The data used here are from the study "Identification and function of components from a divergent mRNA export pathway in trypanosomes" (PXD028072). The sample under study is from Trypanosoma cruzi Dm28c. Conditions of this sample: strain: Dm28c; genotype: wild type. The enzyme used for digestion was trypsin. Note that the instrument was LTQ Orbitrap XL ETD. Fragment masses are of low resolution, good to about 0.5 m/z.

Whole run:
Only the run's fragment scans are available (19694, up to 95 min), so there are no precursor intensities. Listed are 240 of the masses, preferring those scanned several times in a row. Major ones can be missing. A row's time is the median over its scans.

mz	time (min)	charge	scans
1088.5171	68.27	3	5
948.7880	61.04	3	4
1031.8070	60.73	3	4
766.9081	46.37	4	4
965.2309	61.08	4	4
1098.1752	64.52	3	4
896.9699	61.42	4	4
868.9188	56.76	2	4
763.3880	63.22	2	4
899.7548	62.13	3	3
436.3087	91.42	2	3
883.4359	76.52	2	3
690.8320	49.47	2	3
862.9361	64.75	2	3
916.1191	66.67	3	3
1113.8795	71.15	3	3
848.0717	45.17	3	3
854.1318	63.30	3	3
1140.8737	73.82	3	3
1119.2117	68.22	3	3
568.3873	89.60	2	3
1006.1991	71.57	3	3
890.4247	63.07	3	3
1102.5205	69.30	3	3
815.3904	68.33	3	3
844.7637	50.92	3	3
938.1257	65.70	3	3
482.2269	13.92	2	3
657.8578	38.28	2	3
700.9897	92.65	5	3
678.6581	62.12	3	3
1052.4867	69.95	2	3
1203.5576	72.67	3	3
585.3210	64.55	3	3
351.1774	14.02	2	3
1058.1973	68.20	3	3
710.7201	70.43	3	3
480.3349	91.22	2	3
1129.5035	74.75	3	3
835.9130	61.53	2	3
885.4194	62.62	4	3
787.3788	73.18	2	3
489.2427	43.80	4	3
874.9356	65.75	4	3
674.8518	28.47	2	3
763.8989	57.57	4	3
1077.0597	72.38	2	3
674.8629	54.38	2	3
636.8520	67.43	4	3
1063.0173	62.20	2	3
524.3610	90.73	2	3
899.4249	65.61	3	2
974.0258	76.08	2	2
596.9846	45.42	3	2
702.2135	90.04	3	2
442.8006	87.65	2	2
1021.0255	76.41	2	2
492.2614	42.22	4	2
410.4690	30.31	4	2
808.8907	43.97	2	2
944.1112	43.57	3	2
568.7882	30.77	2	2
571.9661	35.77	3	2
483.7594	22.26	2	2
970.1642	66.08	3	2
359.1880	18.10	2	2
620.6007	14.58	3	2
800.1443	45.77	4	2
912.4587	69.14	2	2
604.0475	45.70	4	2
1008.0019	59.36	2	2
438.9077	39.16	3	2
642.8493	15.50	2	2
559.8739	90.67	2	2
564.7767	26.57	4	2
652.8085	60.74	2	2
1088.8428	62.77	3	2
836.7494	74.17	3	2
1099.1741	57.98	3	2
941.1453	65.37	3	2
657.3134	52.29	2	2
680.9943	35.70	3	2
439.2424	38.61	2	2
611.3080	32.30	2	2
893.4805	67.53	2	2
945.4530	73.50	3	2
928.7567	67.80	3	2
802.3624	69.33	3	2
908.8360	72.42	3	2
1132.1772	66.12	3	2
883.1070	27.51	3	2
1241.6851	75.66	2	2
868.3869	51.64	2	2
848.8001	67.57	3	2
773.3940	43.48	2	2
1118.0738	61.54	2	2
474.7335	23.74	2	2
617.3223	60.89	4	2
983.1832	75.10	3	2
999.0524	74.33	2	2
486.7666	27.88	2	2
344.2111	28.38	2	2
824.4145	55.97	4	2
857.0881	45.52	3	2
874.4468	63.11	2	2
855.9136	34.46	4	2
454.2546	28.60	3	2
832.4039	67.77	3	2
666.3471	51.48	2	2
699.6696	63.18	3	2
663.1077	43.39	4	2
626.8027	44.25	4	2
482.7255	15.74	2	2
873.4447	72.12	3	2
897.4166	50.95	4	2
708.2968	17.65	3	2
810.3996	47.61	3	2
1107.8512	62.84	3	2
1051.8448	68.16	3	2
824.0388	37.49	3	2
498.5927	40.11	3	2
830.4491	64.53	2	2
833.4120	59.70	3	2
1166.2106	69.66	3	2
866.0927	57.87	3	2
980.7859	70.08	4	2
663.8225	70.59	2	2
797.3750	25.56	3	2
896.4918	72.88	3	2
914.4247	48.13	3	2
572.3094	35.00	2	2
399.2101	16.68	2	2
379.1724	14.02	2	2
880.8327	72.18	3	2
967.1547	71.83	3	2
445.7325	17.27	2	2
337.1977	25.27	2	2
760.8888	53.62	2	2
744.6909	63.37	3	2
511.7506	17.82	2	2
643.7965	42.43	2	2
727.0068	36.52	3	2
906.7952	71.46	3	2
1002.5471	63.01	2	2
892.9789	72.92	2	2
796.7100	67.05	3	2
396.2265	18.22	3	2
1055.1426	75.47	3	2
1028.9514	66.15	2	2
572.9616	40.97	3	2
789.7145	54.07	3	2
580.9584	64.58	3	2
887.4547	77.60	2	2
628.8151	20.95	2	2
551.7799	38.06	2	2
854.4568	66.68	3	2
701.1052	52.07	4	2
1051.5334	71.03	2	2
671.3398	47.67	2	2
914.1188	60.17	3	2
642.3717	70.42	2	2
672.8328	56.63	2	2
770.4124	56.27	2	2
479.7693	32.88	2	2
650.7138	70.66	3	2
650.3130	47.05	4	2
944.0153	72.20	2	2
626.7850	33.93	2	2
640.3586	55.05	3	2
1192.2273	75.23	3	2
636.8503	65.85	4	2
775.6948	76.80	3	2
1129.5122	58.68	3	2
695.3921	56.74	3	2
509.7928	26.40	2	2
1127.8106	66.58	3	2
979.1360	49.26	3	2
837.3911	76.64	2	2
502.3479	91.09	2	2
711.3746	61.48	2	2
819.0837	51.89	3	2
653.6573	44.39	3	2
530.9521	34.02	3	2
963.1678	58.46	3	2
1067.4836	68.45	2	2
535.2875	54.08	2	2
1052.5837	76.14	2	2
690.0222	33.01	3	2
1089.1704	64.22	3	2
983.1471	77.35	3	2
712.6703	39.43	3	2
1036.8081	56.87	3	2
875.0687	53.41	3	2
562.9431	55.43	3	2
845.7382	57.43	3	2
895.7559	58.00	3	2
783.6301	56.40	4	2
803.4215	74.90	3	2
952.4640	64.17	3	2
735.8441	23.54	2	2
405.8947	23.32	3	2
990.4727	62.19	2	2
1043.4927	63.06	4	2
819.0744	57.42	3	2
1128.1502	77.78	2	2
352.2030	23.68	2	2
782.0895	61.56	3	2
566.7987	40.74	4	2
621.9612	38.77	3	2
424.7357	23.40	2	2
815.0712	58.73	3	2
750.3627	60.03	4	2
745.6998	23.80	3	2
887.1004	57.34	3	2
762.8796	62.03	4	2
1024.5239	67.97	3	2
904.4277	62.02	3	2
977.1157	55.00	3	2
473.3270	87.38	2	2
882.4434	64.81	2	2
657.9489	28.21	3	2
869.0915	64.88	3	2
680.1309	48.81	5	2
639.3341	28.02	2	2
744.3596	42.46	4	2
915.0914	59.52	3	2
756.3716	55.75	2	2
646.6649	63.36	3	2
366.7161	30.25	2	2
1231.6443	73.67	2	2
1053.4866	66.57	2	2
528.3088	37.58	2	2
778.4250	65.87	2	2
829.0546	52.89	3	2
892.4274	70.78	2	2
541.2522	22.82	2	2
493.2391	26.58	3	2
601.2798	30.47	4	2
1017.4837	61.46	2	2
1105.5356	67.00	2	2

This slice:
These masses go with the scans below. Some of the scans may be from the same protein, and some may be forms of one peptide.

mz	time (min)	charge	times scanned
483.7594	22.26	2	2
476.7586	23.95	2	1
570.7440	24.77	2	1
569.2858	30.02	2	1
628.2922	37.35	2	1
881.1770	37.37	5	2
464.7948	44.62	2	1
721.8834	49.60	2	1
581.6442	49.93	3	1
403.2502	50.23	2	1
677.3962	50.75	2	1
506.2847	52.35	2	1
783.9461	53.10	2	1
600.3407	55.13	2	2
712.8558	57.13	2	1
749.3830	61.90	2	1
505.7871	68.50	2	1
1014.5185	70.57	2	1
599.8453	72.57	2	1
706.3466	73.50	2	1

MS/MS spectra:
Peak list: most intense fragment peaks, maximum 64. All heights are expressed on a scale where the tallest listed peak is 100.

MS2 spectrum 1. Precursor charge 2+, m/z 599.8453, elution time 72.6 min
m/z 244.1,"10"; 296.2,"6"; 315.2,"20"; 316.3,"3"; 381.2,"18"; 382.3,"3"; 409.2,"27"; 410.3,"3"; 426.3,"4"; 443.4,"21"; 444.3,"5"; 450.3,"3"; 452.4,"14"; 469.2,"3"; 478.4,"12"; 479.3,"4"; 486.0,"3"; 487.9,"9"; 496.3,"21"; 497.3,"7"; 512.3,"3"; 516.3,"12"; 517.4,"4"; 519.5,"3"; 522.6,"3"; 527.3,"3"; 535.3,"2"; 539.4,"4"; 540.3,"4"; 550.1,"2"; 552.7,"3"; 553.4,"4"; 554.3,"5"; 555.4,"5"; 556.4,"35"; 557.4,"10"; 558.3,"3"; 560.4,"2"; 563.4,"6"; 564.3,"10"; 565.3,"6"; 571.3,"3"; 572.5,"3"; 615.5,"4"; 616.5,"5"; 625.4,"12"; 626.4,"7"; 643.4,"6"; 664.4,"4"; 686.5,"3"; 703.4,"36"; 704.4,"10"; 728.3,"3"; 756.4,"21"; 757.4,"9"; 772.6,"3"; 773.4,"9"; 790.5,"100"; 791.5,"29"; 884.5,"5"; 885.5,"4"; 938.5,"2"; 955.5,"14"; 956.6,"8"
Likeliest peptide: (-17.03)-QIALSFIQAPK, very strong, 99%
Source protein: Uncharacterized protein (C3747_55g118, A0A2V2WTN5)
Ion assignments:
244.1,y2
296.2,b3
315.2,y3
381.2,a4
409.2,b4
410.3,b4 iso1
426.3,y4-NH3
443.4,y4 or y8-H2O 2+
452.4,y8 2+
487.9,y9 2+
496.3,b5
497.3,b5 iso1
539.4,y5-NH3
556.4,y5
557.4,y5 iso1
625.4,b6-H2O
643.4,b6
686.5,y6-NH3
703.4,y6
704.4,y6 iso1
756.4,b7
757.4,b7 iso1
773.4,y7-NH3
790.5,y7
791.5,y7 iso1
884.5,b8
938.5,b9-NH3
955.5,b9

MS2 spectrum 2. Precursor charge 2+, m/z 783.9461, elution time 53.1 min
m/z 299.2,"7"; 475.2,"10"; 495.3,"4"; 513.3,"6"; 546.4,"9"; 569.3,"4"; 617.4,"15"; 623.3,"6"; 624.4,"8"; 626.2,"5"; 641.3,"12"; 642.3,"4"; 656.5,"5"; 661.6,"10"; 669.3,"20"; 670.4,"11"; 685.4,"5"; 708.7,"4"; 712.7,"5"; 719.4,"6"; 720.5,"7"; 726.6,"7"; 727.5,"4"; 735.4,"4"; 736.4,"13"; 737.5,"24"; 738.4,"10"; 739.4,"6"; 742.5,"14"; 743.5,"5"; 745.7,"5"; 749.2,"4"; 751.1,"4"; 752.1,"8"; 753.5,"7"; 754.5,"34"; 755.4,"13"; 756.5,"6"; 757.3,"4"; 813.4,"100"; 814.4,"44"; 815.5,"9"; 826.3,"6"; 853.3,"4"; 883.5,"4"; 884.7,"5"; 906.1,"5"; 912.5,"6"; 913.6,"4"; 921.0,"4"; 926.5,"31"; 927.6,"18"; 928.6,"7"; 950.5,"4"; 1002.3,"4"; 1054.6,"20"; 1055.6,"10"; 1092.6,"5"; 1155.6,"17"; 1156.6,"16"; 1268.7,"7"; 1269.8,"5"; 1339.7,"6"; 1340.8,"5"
Likeliest peptide: NIALTQLPVAAAQEK, very strong, 99%
Source protein: Calmodulin (TCDM_02086, V5BMR3)
Ion assignments:
299.2,b3
475.2,y4
495.3,b5-H2O
513.3,b5
546.4,y5
617.4,y6
623.3,b6-H2O
624.4,b6-NH3
641.3,b6
642.3,b6 iso1
736.4,b7-H2O
737.5,b7-NH3
738.4,b7-NH3 iso1
754.5,b7
755.4,b7 iso1
813.4,y8
814.4,y8 iso1
926.5,y9
927.6,y9 iso1
950.5,b9
1054.6,y10
1055.6,y10 iso1
1092.6,b11
1155.6,y11
1268.7,y12
1269.8,y12 iso1
1339.7,y13
1340.8,y13 iso1

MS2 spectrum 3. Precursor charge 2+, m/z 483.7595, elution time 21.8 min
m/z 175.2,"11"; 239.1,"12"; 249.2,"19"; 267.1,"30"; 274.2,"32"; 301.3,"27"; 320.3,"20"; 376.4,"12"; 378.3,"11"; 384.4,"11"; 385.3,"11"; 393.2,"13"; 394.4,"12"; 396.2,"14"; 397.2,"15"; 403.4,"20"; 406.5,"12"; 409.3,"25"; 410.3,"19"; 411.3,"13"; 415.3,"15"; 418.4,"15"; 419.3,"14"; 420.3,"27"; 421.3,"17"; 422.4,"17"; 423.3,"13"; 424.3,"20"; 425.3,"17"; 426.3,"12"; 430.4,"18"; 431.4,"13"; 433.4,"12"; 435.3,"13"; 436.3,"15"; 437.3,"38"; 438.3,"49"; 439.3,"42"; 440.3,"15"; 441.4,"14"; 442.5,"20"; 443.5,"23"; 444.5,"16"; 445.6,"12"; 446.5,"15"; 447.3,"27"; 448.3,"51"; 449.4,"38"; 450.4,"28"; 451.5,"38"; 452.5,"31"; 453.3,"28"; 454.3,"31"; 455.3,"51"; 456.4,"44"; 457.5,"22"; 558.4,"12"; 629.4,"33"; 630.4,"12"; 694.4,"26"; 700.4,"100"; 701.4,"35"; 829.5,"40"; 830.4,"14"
Likeliest peptide: HEAAQAIAR, very strong, 99%
Source protein: Uncharacterized protein (C3747_55g118, A0A2V2WTN5)
Ion assignments:
175.2,y1
239.1,a2
249.2,b2-H2O
267.1,b2
320.3,b3-H2O
409.3,b4
415.3,y8 2+
430.4,y4
558.4,y5
629.4,y6
630.4,y6 iso1
700.4,y7
701.4,y7 iso1
829.5,y8
830.4,y8 iso1

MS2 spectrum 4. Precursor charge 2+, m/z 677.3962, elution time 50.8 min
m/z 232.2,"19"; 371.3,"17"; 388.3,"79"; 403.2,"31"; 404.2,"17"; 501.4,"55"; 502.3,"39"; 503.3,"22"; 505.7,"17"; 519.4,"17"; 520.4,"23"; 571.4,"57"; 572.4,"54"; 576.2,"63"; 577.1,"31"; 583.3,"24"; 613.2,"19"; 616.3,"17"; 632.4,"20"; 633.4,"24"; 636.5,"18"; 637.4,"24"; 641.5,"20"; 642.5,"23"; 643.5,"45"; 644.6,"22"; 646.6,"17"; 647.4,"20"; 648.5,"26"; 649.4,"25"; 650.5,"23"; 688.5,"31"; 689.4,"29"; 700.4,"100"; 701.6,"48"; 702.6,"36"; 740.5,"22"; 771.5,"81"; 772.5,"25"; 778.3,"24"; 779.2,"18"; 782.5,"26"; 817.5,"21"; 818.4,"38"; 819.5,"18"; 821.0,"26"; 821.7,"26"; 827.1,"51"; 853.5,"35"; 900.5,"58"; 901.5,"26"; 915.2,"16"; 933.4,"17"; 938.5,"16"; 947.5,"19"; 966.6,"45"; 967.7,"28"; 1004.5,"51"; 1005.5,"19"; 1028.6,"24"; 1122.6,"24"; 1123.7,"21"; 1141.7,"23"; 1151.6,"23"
Likeliest peptide: VILQEAGAAIGVGR, very strong, 99%
Source protein: Glucosidase II subunit alpha (TCDM_09452, V5D5S5)
Ion assignments:
232.2,y2
371.3,y4-NH3
388.3,y4
501.4,y5
571.4,y12 2+
572.4,y6
583.3,b5
636.5,b6-H2O
637.4,b6-NH3
643.5,y7
644.6,y7 iso1
700.4,y8
701.6,y8 iso1
771.5,y9
772.5,y9 iso1
782.5,b8
853.5,b9
900.5,y10
901.5,y10 iso1
966.6,b10
967.7,b10 iso1
1028.6,y11
1122.6,b12
1141.7,y12

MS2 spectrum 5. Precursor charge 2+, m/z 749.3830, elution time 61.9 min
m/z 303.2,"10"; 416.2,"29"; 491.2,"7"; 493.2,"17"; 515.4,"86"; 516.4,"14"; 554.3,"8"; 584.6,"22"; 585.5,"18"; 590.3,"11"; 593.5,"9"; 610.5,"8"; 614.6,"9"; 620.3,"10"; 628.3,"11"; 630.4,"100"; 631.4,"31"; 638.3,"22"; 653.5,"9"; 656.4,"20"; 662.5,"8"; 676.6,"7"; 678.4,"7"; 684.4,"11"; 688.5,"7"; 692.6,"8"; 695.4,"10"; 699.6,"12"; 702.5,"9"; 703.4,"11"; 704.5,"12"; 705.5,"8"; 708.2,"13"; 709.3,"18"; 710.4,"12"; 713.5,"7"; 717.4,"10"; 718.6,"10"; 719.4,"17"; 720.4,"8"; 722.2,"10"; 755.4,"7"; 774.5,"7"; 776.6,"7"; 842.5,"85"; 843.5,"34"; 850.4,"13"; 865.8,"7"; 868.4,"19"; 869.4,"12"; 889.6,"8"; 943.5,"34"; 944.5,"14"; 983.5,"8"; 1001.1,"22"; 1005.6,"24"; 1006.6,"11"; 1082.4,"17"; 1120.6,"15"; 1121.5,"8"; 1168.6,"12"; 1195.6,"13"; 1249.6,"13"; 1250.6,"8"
Likeliest peptide: FTEDYVIDVLQR, very strong, 99%
Source protein: Uncharacterized protein (C3747_55g118, A0A2V2WTN5)
Ion assignments:
303.2,y2
416.2,y3
493.2,b4
515.4,y4
516.4,y4 iso1
628.3,a5
630.4,y5
631.4,y5 iso1
638.3,b5-H2O
656.4,b5
755.4,b6
842.5,y7
843.5,y7 iso1
850.4,b7-H2O
868.4,b7
869.4,b7 iso1
983.5,b8
1005.6,y8
1006.6,y8 iso1
1082.4,b9
1120.6,y9
1121.5,y9 iso1
1195.6,b10
1249.6,y10
1250.6,y10 iso1

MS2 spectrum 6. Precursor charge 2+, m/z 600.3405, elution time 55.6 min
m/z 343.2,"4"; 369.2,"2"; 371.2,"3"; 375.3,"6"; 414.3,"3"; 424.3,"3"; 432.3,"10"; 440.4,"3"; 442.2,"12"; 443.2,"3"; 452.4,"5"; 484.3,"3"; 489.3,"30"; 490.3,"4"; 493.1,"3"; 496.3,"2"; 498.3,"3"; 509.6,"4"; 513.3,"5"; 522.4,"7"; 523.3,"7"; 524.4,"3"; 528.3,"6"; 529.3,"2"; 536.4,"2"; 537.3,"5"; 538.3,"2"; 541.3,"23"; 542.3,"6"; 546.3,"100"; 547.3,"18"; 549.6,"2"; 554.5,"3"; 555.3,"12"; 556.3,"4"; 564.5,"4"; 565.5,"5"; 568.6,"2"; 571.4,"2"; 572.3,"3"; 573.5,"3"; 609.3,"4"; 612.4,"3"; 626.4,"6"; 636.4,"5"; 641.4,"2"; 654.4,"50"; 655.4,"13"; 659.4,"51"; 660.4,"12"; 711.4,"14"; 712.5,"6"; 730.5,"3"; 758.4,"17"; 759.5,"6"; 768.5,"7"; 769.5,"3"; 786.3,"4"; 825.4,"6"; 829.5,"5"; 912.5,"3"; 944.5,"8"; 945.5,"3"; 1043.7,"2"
Likeliest peptide: GVVDAVLGGGSLR, very strong, 99%
Source protein: Uncharacterized protein (C3747_55g118, A0A2V2WTN5)
Ion assignments:
343.2,a4
371.2,b4
375.3,y3
424.3,b5-H2O
432.3,y4
442.2,b5
443.2,b5 iso1
489.3,y5
490.3,y5 iso1
528.3,y6-H2O
541.3,b6
542.3,b6 iso1
546.3,y6
547.3,y6 iso1
626.4,a7
636.4,b7-H2O
641.4,y7-H2O
654.4,b7
655.4,b7 iso1
659.4,y7
660.4,y7 iso1
711.4,b8
712.5,b8 iso1
758.4,y8
759.5,y8 iso1
768.5,b9
769.5,b9 iso1
825.4,b10
829.5,y9
912.5,b11
944.5,y10
945.5,y10 iso1
1043.7,y11

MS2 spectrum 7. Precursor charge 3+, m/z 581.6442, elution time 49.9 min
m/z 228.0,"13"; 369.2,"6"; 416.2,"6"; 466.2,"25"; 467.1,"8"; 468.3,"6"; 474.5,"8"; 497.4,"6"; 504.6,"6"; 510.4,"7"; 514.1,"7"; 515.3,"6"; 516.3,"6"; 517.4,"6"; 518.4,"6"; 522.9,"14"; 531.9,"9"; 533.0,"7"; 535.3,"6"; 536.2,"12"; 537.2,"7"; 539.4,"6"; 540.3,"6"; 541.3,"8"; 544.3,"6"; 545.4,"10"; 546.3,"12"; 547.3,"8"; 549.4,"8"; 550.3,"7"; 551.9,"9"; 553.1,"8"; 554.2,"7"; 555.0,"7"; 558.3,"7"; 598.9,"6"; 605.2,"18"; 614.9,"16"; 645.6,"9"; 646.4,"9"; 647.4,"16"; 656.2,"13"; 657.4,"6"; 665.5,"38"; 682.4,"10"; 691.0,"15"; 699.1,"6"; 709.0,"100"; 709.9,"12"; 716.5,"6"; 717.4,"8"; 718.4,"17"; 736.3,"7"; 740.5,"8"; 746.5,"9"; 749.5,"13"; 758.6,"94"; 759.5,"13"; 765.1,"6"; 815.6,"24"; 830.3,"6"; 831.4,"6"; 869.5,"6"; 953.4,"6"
Likeliest peptide: INVSTLAFTNHADALR, very strong, 99%
Source protein: Uncharacterized protein (C3747_55g118, A0A2V2WTN5)
Ion assignments:
228.0,b2
497.4,b5-H2O
522.9,y9 2+
545.4,y5
558.3,y10 2+
614.9,y11 2+
665.5,y12 2+
682.4,y6
709.0,y13 2+
749.5,y14-H2O 2+
758.6,y14 2+
815.6,y15 2+

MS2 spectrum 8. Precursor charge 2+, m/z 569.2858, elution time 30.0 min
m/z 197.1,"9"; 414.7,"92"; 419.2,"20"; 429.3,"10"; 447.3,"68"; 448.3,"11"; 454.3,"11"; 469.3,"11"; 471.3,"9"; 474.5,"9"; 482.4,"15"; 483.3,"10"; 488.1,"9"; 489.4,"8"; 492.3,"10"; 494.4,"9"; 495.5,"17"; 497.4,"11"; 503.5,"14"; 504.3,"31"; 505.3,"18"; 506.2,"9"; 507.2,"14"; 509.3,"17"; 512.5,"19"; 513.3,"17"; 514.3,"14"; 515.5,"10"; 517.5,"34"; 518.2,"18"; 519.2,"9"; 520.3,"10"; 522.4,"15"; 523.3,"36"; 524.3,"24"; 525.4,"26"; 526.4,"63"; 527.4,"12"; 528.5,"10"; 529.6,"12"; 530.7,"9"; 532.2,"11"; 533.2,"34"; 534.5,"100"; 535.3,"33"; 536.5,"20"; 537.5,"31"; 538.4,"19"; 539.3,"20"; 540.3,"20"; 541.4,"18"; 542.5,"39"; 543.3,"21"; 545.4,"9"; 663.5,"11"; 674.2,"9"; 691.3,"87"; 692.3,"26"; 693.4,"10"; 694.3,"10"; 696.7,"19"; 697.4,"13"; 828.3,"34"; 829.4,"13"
Likeliest peptide: no peptide assigned

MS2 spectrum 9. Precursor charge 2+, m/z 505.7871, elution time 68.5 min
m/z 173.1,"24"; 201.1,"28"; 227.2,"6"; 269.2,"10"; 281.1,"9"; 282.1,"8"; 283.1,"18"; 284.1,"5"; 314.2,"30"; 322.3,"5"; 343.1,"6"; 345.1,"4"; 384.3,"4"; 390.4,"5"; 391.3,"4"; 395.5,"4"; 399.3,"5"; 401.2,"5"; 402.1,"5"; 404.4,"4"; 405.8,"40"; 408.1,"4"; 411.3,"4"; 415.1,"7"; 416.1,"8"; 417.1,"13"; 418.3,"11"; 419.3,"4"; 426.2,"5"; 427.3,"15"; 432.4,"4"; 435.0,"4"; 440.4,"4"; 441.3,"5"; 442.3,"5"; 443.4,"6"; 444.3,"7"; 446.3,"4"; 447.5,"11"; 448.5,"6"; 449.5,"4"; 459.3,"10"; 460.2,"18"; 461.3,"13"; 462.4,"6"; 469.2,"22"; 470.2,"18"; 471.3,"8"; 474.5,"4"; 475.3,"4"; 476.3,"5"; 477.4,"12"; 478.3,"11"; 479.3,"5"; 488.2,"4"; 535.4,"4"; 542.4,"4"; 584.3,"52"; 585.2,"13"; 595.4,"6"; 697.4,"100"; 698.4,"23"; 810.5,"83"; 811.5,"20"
Likeliest peptide: SLIIDFFR, weak, 50% or SLLIDFFR, weak, 50%
These differ only by I and L, which have the same mass.
Source protein: Ribosome production factor 2 homolog (TCDM_11084, V5BAA9)
Ion assignments, taking the likeliest candidate:
173.1,a2
201.1,b2
314.2,b3
322.3,y2
399.3,a4
405.8,y6 2+
427.3,b4
469.2,y3
542.4,b5
584.3,y4
585.2,y4 iso1
697.4,y5
698.4,y5 iso1
810.5,y6
811.5,y6 iso1

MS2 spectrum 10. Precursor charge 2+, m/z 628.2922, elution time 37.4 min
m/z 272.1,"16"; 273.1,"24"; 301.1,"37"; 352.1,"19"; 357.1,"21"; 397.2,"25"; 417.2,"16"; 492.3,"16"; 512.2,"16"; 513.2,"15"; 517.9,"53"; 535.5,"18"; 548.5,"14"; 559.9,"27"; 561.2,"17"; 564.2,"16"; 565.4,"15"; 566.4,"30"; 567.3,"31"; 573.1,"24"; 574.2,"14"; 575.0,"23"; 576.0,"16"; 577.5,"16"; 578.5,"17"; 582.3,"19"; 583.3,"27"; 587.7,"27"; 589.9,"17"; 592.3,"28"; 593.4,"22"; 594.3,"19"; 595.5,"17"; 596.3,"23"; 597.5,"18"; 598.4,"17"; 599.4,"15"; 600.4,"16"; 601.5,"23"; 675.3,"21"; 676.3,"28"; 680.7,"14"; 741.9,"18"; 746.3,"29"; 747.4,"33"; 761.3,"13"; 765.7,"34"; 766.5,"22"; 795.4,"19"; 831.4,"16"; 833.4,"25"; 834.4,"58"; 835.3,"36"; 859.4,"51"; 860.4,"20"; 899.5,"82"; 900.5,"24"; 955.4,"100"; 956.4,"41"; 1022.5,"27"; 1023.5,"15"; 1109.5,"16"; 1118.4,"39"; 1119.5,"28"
Likeliest peptide: none found

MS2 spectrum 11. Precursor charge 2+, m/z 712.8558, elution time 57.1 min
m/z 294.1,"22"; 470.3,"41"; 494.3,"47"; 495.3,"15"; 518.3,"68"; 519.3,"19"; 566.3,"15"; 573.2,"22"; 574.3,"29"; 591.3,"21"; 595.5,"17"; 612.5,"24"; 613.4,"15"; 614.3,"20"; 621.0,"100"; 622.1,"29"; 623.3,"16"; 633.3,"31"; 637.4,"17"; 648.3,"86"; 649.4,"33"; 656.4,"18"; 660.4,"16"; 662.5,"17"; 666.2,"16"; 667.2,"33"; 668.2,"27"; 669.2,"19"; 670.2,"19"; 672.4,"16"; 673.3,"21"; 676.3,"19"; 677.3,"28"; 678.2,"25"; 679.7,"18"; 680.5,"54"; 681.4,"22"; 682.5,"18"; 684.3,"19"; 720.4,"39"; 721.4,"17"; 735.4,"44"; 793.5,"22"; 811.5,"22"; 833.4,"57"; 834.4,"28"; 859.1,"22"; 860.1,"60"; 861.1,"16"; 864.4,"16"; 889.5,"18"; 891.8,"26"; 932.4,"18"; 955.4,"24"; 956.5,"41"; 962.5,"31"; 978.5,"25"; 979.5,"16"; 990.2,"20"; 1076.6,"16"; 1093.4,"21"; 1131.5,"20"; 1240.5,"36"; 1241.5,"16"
Likeliest peptide: AIFDNELQAEFK, very strong, 99%
Source protein: Calmodulin (TCDM_02086, V5BMR3)
Ion assignments:
294.1,y2
494.3,y4
495.3,y4 iso1
621.0,y10 2+
673.3,b6-NH3
735.4,y6
864.4,y7
978.5,y8
979.5,y8 iso1
1093.4,y9
1131.5,b10
1240.5,y10
1241.5,y10 iso1

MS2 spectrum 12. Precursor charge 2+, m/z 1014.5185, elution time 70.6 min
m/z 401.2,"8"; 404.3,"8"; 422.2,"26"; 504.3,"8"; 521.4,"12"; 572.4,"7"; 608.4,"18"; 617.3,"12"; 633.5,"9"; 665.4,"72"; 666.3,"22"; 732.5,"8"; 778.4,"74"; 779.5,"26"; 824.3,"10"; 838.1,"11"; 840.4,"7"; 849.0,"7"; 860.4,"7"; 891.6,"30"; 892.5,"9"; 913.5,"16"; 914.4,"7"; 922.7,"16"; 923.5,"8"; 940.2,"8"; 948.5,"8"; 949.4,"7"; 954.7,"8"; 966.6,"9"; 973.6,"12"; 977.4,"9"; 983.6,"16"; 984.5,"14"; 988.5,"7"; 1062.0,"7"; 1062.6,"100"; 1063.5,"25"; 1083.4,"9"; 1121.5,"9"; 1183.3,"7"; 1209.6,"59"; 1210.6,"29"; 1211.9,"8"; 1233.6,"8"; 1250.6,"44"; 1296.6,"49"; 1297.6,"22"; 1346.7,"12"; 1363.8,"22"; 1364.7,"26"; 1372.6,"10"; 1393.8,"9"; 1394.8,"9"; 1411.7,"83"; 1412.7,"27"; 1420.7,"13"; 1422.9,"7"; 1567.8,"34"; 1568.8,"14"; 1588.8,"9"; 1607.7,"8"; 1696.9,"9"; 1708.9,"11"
Likeliest peptide: IAFEGVDSFGNILGSVTSSK, very strong, 99%
Source protein: Uncharacterized protein (C3747_55g118, A0A2V2WTN5)
Ion assignments:
404.3,y4-H2O
422.2,y4
504.3,y5-NH3
521.4,y5
608.4,y6
617.3,b6
665.4,y7
666.3,y7 iso1
732.5,b7
778.4,y8
779.5,y8 iso1
849.0,y17 2+
891.6,y9
892.5,y9 iso1
913.5,y18-H2O 2+
922.7,y18 2+
948.5,b9-H2O
966.6,b9
988.5,y10-NH3
1062.6,y11
1063.5,y11 iso1
1209.6,y12
1210.6,y12 iso1
1233.6,b12-NH3
1250.6,b12
1296.6,y13
1297.6,y13 iso1
1346.7,b13-NH3
1363.8,b13
1393.8,y14-H2O
1394.8,y14-NH3
1411.7,y14
1412.7,y14 iso1
1420.7,b14
1567.8,y16
1568.8,y16 iso1
1588.8,b16-H2O
1696.9,y17

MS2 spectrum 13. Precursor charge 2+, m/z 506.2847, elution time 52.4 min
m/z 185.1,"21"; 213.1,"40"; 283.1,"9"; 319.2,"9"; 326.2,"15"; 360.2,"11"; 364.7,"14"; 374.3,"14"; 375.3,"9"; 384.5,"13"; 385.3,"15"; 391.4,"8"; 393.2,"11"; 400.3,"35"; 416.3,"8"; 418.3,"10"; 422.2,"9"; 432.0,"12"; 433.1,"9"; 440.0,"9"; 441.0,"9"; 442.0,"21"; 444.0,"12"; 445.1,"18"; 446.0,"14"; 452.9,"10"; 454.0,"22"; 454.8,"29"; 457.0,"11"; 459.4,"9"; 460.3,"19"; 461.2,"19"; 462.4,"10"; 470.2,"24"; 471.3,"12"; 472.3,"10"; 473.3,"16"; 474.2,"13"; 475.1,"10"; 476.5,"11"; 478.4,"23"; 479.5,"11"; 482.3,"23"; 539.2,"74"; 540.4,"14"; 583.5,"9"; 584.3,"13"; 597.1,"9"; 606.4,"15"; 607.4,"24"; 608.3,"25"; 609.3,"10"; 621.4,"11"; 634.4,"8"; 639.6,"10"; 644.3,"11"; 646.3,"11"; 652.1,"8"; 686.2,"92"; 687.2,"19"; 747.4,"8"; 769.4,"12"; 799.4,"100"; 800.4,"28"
Likeliest peptide: IVIFGYSGR, very strong, 99%
Source protein: Glucosidase II subunit alpha (TCDM_09452, V5D5S5)
Ion assignments:
185.1,a2
213.1,b2
319.2,y3
326.2,b3
400.3,y7 2+
473.3,b4
482.3,y4
539.2,y5
540.4,y5 iso1
686.2,y6
687.2,y6 iso1
799.4,y7
800.4,y7 iso1

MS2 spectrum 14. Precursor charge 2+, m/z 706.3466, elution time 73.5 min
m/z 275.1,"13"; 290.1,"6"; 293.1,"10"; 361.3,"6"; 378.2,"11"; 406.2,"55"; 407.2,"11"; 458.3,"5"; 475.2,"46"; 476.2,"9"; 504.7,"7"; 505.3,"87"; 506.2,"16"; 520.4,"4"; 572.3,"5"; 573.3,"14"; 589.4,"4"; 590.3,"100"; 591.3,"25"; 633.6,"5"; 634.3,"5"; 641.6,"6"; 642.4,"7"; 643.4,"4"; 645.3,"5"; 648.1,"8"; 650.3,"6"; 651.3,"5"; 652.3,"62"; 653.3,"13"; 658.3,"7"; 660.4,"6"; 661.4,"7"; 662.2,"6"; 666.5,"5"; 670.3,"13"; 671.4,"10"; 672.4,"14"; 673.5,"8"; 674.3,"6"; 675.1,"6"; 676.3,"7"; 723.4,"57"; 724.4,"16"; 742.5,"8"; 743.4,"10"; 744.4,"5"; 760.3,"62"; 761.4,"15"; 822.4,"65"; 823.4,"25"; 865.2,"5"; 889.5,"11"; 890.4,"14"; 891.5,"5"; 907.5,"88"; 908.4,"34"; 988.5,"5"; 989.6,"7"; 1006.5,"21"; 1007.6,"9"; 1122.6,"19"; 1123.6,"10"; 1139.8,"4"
Likeliest peptide: (+42.01)-SYIVFAVDNADR, very strong, 99%
Source protein: Uncharacterized protein (C3747_55g118, A0A2V2WTN5)
Ion assignments:
275.1,b2-H2O
290.1,y2
293.1,b2
361.3,y3
378.2,a3
406.2,b3
407.2,b3 iso1
458.3,y4-NH3
475.2,y4
476.2,y4 iso1
505.3,b4
506.2,b4 iso1
572.3,y5-H2O
573.3,y5-NH3
590.3,y5
591.3,y5 iso1
634.3,b5-H2O
652.3,b5
653.3,b5 iso1
672.4,y6-NH3
673.5,y6-NH3 iso1
723.4,b6
724.4,b6 iso1
742.5,y7-H2O
743.4,y7-NH3
744.4,y7-NH3 iso1
760.3,y7
761.4,y7 iso1
822.4,b7
823.4,b7 iso1
889.5,y8-H2O
890.4,y8-NH3
891.5,y8-NH3 iso1
907.5,y8
908.4,y8 iso1
988.5,y9-H2O
1006.5,y9
1007.6,y9 iso1
1122.6,b10
1123.6,b10 iso1

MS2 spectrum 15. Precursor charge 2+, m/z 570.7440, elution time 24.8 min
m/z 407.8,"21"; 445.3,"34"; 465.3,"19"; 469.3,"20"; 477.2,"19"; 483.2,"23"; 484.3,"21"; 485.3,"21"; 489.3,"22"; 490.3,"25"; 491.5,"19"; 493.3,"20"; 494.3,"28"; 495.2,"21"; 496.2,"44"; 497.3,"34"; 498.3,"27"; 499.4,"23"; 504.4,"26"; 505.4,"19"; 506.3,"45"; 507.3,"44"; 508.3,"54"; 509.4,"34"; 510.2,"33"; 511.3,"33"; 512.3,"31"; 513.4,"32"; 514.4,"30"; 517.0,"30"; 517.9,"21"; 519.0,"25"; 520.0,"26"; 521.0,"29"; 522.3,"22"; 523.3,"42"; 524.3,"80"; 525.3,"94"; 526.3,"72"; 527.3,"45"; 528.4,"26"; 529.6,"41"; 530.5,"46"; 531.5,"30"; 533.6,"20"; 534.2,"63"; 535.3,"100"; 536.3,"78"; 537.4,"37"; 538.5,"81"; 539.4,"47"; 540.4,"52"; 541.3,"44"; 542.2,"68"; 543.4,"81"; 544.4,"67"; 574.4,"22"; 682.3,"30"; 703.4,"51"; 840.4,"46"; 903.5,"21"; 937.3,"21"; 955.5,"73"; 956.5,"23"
Likeliest peptide: NADGTDAYEGK, strong, 90%
Source protein: Glucosidase II subunit alpha (TCDM_09452, V5D5S5)
Ion assignments:
496.2,y4
574.4,b6
682.3,y6
840.4,y8
937.3,b9
955.5,y9
956.5,y9 iso1

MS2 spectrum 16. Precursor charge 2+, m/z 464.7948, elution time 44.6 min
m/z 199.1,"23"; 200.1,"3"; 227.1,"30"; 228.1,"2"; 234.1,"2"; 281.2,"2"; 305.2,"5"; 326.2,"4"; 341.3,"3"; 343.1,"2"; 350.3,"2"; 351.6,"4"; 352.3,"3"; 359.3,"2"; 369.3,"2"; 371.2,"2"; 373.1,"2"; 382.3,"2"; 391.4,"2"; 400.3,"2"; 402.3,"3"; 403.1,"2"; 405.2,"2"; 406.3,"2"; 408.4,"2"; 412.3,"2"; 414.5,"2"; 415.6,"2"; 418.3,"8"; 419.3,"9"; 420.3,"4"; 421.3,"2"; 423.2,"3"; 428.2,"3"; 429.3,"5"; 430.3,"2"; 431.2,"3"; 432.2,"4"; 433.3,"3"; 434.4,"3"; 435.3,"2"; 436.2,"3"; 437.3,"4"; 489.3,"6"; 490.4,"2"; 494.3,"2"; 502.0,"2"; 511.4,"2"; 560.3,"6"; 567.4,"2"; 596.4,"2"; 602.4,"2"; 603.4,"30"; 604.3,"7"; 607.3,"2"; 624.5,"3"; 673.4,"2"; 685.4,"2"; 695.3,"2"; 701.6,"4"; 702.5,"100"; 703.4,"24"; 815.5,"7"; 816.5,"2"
Likeliest peptide: LLVNALASK, very strong, 99%
Source protein: Glucosidase II subunit alpha (TCDM_09452, V5D5S5)
Ion assignments:
199.1,a2
227.1,b2
305.2,y3
326.2,b3
418.3,y4
423.2,b4-NH3
489.3,y5
490.4,y5 iso1
511.4,b5
603.4,y6
604.3,y6 iso1
607.3,b6-NH3
624.5,b6
685.4,y7-NH3
702.5,y7
703.4,y7 iso1
815.5,y8
816.5,y8 iso1

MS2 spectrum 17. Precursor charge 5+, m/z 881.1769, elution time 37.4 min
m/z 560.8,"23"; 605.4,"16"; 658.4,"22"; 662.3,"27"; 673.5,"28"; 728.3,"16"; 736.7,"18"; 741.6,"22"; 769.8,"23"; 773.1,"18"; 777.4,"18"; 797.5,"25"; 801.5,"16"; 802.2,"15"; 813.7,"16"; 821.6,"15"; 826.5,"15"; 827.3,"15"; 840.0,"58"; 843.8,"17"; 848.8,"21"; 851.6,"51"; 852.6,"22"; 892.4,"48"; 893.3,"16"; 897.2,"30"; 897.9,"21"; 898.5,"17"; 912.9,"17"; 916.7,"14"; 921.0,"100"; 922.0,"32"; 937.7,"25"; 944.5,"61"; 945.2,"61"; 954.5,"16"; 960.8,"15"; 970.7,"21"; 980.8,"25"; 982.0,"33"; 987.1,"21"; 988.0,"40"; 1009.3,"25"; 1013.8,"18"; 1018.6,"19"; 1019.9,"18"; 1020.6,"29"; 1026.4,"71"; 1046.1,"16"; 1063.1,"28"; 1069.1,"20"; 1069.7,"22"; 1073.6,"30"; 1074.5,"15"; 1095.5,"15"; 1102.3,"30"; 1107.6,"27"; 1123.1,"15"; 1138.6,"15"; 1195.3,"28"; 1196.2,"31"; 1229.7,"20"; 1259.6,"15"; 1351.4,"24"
Likeliest peptide: no peptide assigned

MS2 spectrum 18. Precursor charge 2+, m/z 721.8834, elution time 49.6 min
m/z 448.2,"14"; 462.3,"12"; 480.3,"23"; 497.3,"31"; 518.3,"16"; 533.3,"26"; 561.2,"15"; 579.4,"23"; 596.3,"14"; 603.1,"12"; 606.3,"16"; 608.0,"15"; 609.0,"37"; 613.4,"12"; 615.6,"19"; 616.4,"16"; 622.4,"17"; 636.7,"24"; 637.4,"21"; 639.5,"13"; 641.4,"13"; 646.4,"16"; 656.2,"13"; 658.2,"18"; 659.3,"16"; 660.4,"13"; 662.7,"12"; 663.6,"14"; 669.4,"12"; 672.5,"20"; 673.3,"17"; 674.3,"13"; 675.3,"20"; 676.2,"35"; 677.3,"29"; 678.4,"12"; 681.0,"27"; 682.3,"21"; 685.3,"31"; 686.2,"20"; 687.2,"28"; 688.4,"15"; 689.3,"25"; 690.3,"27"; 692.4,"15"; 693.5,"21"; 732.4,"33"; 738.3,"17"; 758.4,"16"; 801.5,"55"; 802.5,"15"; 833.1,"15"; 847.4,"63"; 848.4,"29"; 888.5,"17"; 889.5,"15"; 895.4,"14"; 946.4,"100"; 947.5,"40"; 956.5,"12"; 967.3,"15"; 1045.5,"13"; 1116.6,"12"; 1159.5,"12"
Likeliest peptide: AVLNVVDGNLSDAR, very strong, 99%
Source protein: SB domain-containing protein (TCDM_04417, V5BQQ0)
Ion assignments:
448.2,y4
480.3,b5-NH3
497.3,b5
561.2,y5
579.4,b6-NH3
596.3,b6
675.3,y6
693.5,b7-H2O
732.4,y7
847.4,y8
848.4,y8 iso1
946.4,y9
947.5,y9 iso1
1045.5,y10
1159.5,y11

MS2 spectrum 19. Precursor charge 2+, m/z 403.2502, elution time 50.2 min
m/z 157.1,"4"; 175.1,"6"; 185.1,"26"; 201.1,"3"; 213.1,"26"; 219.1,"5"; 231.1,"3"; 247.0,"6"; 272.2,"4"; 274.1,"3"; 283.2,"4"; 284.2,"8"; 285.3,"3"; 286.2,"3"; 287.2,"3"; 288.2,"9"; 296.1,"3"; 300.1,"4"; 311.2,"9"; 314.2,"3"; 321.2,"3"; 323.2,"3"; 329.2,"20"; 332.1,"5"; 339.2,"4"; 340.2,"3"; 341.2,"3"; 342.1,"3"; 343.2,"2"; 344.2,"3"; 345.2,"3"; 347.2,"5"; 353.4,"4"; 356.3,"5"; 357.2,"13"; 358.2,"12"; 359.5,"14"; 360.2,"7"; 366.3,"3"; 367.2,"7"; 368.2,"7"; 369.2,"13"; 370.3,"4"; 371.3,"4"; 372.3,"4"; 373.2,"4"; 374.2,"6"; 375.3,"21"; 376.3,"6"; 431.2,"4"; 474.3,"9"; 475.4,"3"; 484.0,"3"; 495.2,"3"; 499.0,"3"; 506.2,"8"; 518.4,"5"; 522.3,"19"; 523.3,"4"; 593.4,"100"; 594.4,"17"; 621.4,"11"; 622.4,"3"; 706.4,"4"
Likeliest peptide: VLAFSLR, strong, 95%
Source protein: Ribosome production factor 2 homolog (TCDM_11084, V5BAA9)
Ion assignments:
175.1,y1
185.1,a2
213.1,b2
284.2,b3
288.2,y2
357.2,y3-H2O
375.3,y3
376.3,y3 iso1
431.2,b4
522.3,y4
523.3,y4 iso1
593.4,y5
594.4,y5 iso1
706.4,y6

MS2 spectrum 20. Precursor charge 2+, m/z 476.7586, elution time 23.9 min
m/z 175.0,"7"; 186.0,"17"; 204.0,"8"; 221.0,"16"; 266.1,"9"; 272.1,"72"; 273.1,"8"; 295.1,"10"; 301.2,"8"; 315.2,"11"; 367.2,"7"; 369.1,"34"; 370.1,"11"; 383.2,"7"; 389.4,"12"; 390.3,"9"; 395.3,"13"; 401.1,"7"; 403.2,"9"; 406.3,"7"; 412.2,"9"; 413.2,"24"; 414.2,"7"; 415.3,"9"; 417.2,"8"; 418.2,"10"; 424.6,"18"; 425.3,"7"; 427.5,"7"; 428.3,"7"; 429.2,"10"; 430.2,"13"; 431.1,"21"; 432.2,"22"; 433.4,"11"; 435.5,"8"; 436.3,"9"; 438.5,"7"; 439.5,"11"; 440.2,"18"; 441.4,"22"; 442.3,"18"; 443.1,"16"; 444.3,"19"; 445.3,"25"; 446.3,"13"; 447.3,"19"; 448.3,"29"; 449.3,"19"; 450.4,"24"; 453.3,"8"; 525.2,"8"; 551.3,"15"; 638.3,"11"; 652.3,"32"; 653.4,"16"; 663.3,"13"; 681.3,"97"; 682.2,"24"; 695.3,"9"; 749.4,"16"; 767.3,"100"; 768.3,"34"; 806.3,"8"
Likeliest peptide: EKGLGTYGK, strong, 90%
Source protein: Uncharacterized protein (C3747_55g118, A0A2V2WTN5)
Ion assignments:
186.0,y2-H2O
204.0,y2
315.2,b3
367.2,y3
412.2,y8 2+
525.2,y5
638.3,y6
695.3,y7
749.4,b7
806.3,b8

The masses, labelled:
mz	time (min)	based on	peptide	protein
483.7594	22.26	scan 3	HEAAQAIAR	Uncharacterized protein (A0A2V2WTN5)
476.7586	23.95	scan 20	EKGLGTYGK	Uncharacterized protein (A0A2V2WTN5)
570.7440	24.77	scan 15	NADGTDAYEGK	Glucosidase II subunit alpha (V5D5S5)
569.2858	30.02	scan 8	unknown	-
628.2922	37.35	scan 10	unknown	-
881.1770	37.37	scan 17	unknown	-
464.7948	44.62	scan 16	LLVNALASK	Glucosidase II subunit alpha (V5D5S5)
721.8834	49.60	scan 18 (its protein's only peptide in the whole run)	AVLNVVDGNLSDAR	SB domain-containing protein (V5BQQ0) (rests on one peptide)
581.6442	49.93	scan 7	INVSTLAFTNHADALR	Uncharacterized protein (A0A2V2WTN5)
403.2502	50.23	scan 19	VLAFSLR	Ribosome production factor 2 homolog (V5BAA9)
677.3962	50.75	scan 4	VILQEAGAAIGVGR	Glucosidase II subunit alpha (V5D5S5)
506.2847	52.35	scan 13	IVIFGYSGR	Glucosidase II subunit alpha (V5D5S5)
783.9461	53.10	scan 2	NIALTQLPVAAAQEK	Calmodulin (V5BMR3)
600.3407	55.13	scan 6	GVVDAVLGGGSLR	Uncharacterized protein (A0A2V2WTN5)
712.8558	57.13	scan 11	AIFDNELQAEFK	Calmodulin (V5BMR3)
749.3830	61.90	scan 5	FTEDYVIDVLQR	Uncharacterized protein (A0A2V2WTN5)
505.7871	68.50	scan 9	SLIIDFFR (I or L uncertain)	Ribosome production factor 2 homolog (V5BAA9)
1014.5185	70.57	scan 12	IAFEGVDSFGNILGSVTSSK	Uncharacterized protein (A0A2V2WTN5)
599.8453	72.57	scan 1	(-17.03)-QIALSFIQAPK	Uncharacterized protein (A0A2V2WTN5)
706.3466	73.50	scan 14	(+42.01)-SYIVFAVDNADR	Uncharacterized protein (A0A2V2WTN5)

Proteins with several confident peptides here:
- Scans 1, 3, 5, 6, 7, 12, 14 and 20: 8 peptides of Uncharacterized protein (C3747_55g118, A0A2V2WTN5). These scans cover residues 2-13, 29-39, 74-85, 233-252, 267-282, 479-487, 527-539 and 890-898 of its 918 residues.
- Scans 2 and 11: 2 peptides of Calmodulin (TCDM_02086, V5BMR3). These scans cover residues 347-361 and 636-647 of its 709 residues.
- Scans 4, 13, 15 and 16: 4 peptides of Glucosidase II subunit alpha (TCDM_09452, V5D5S5). These scans cover residues 316-324, 357-367, 767-775 and 779-792 of its 822 residues.
- Scans 9 and 19: 2 peptides of Ribosome production factor 2 homolog (TCDM_11084, V5BAA9). These scans cover residues 116-123 and 138-144 of its 318 residues.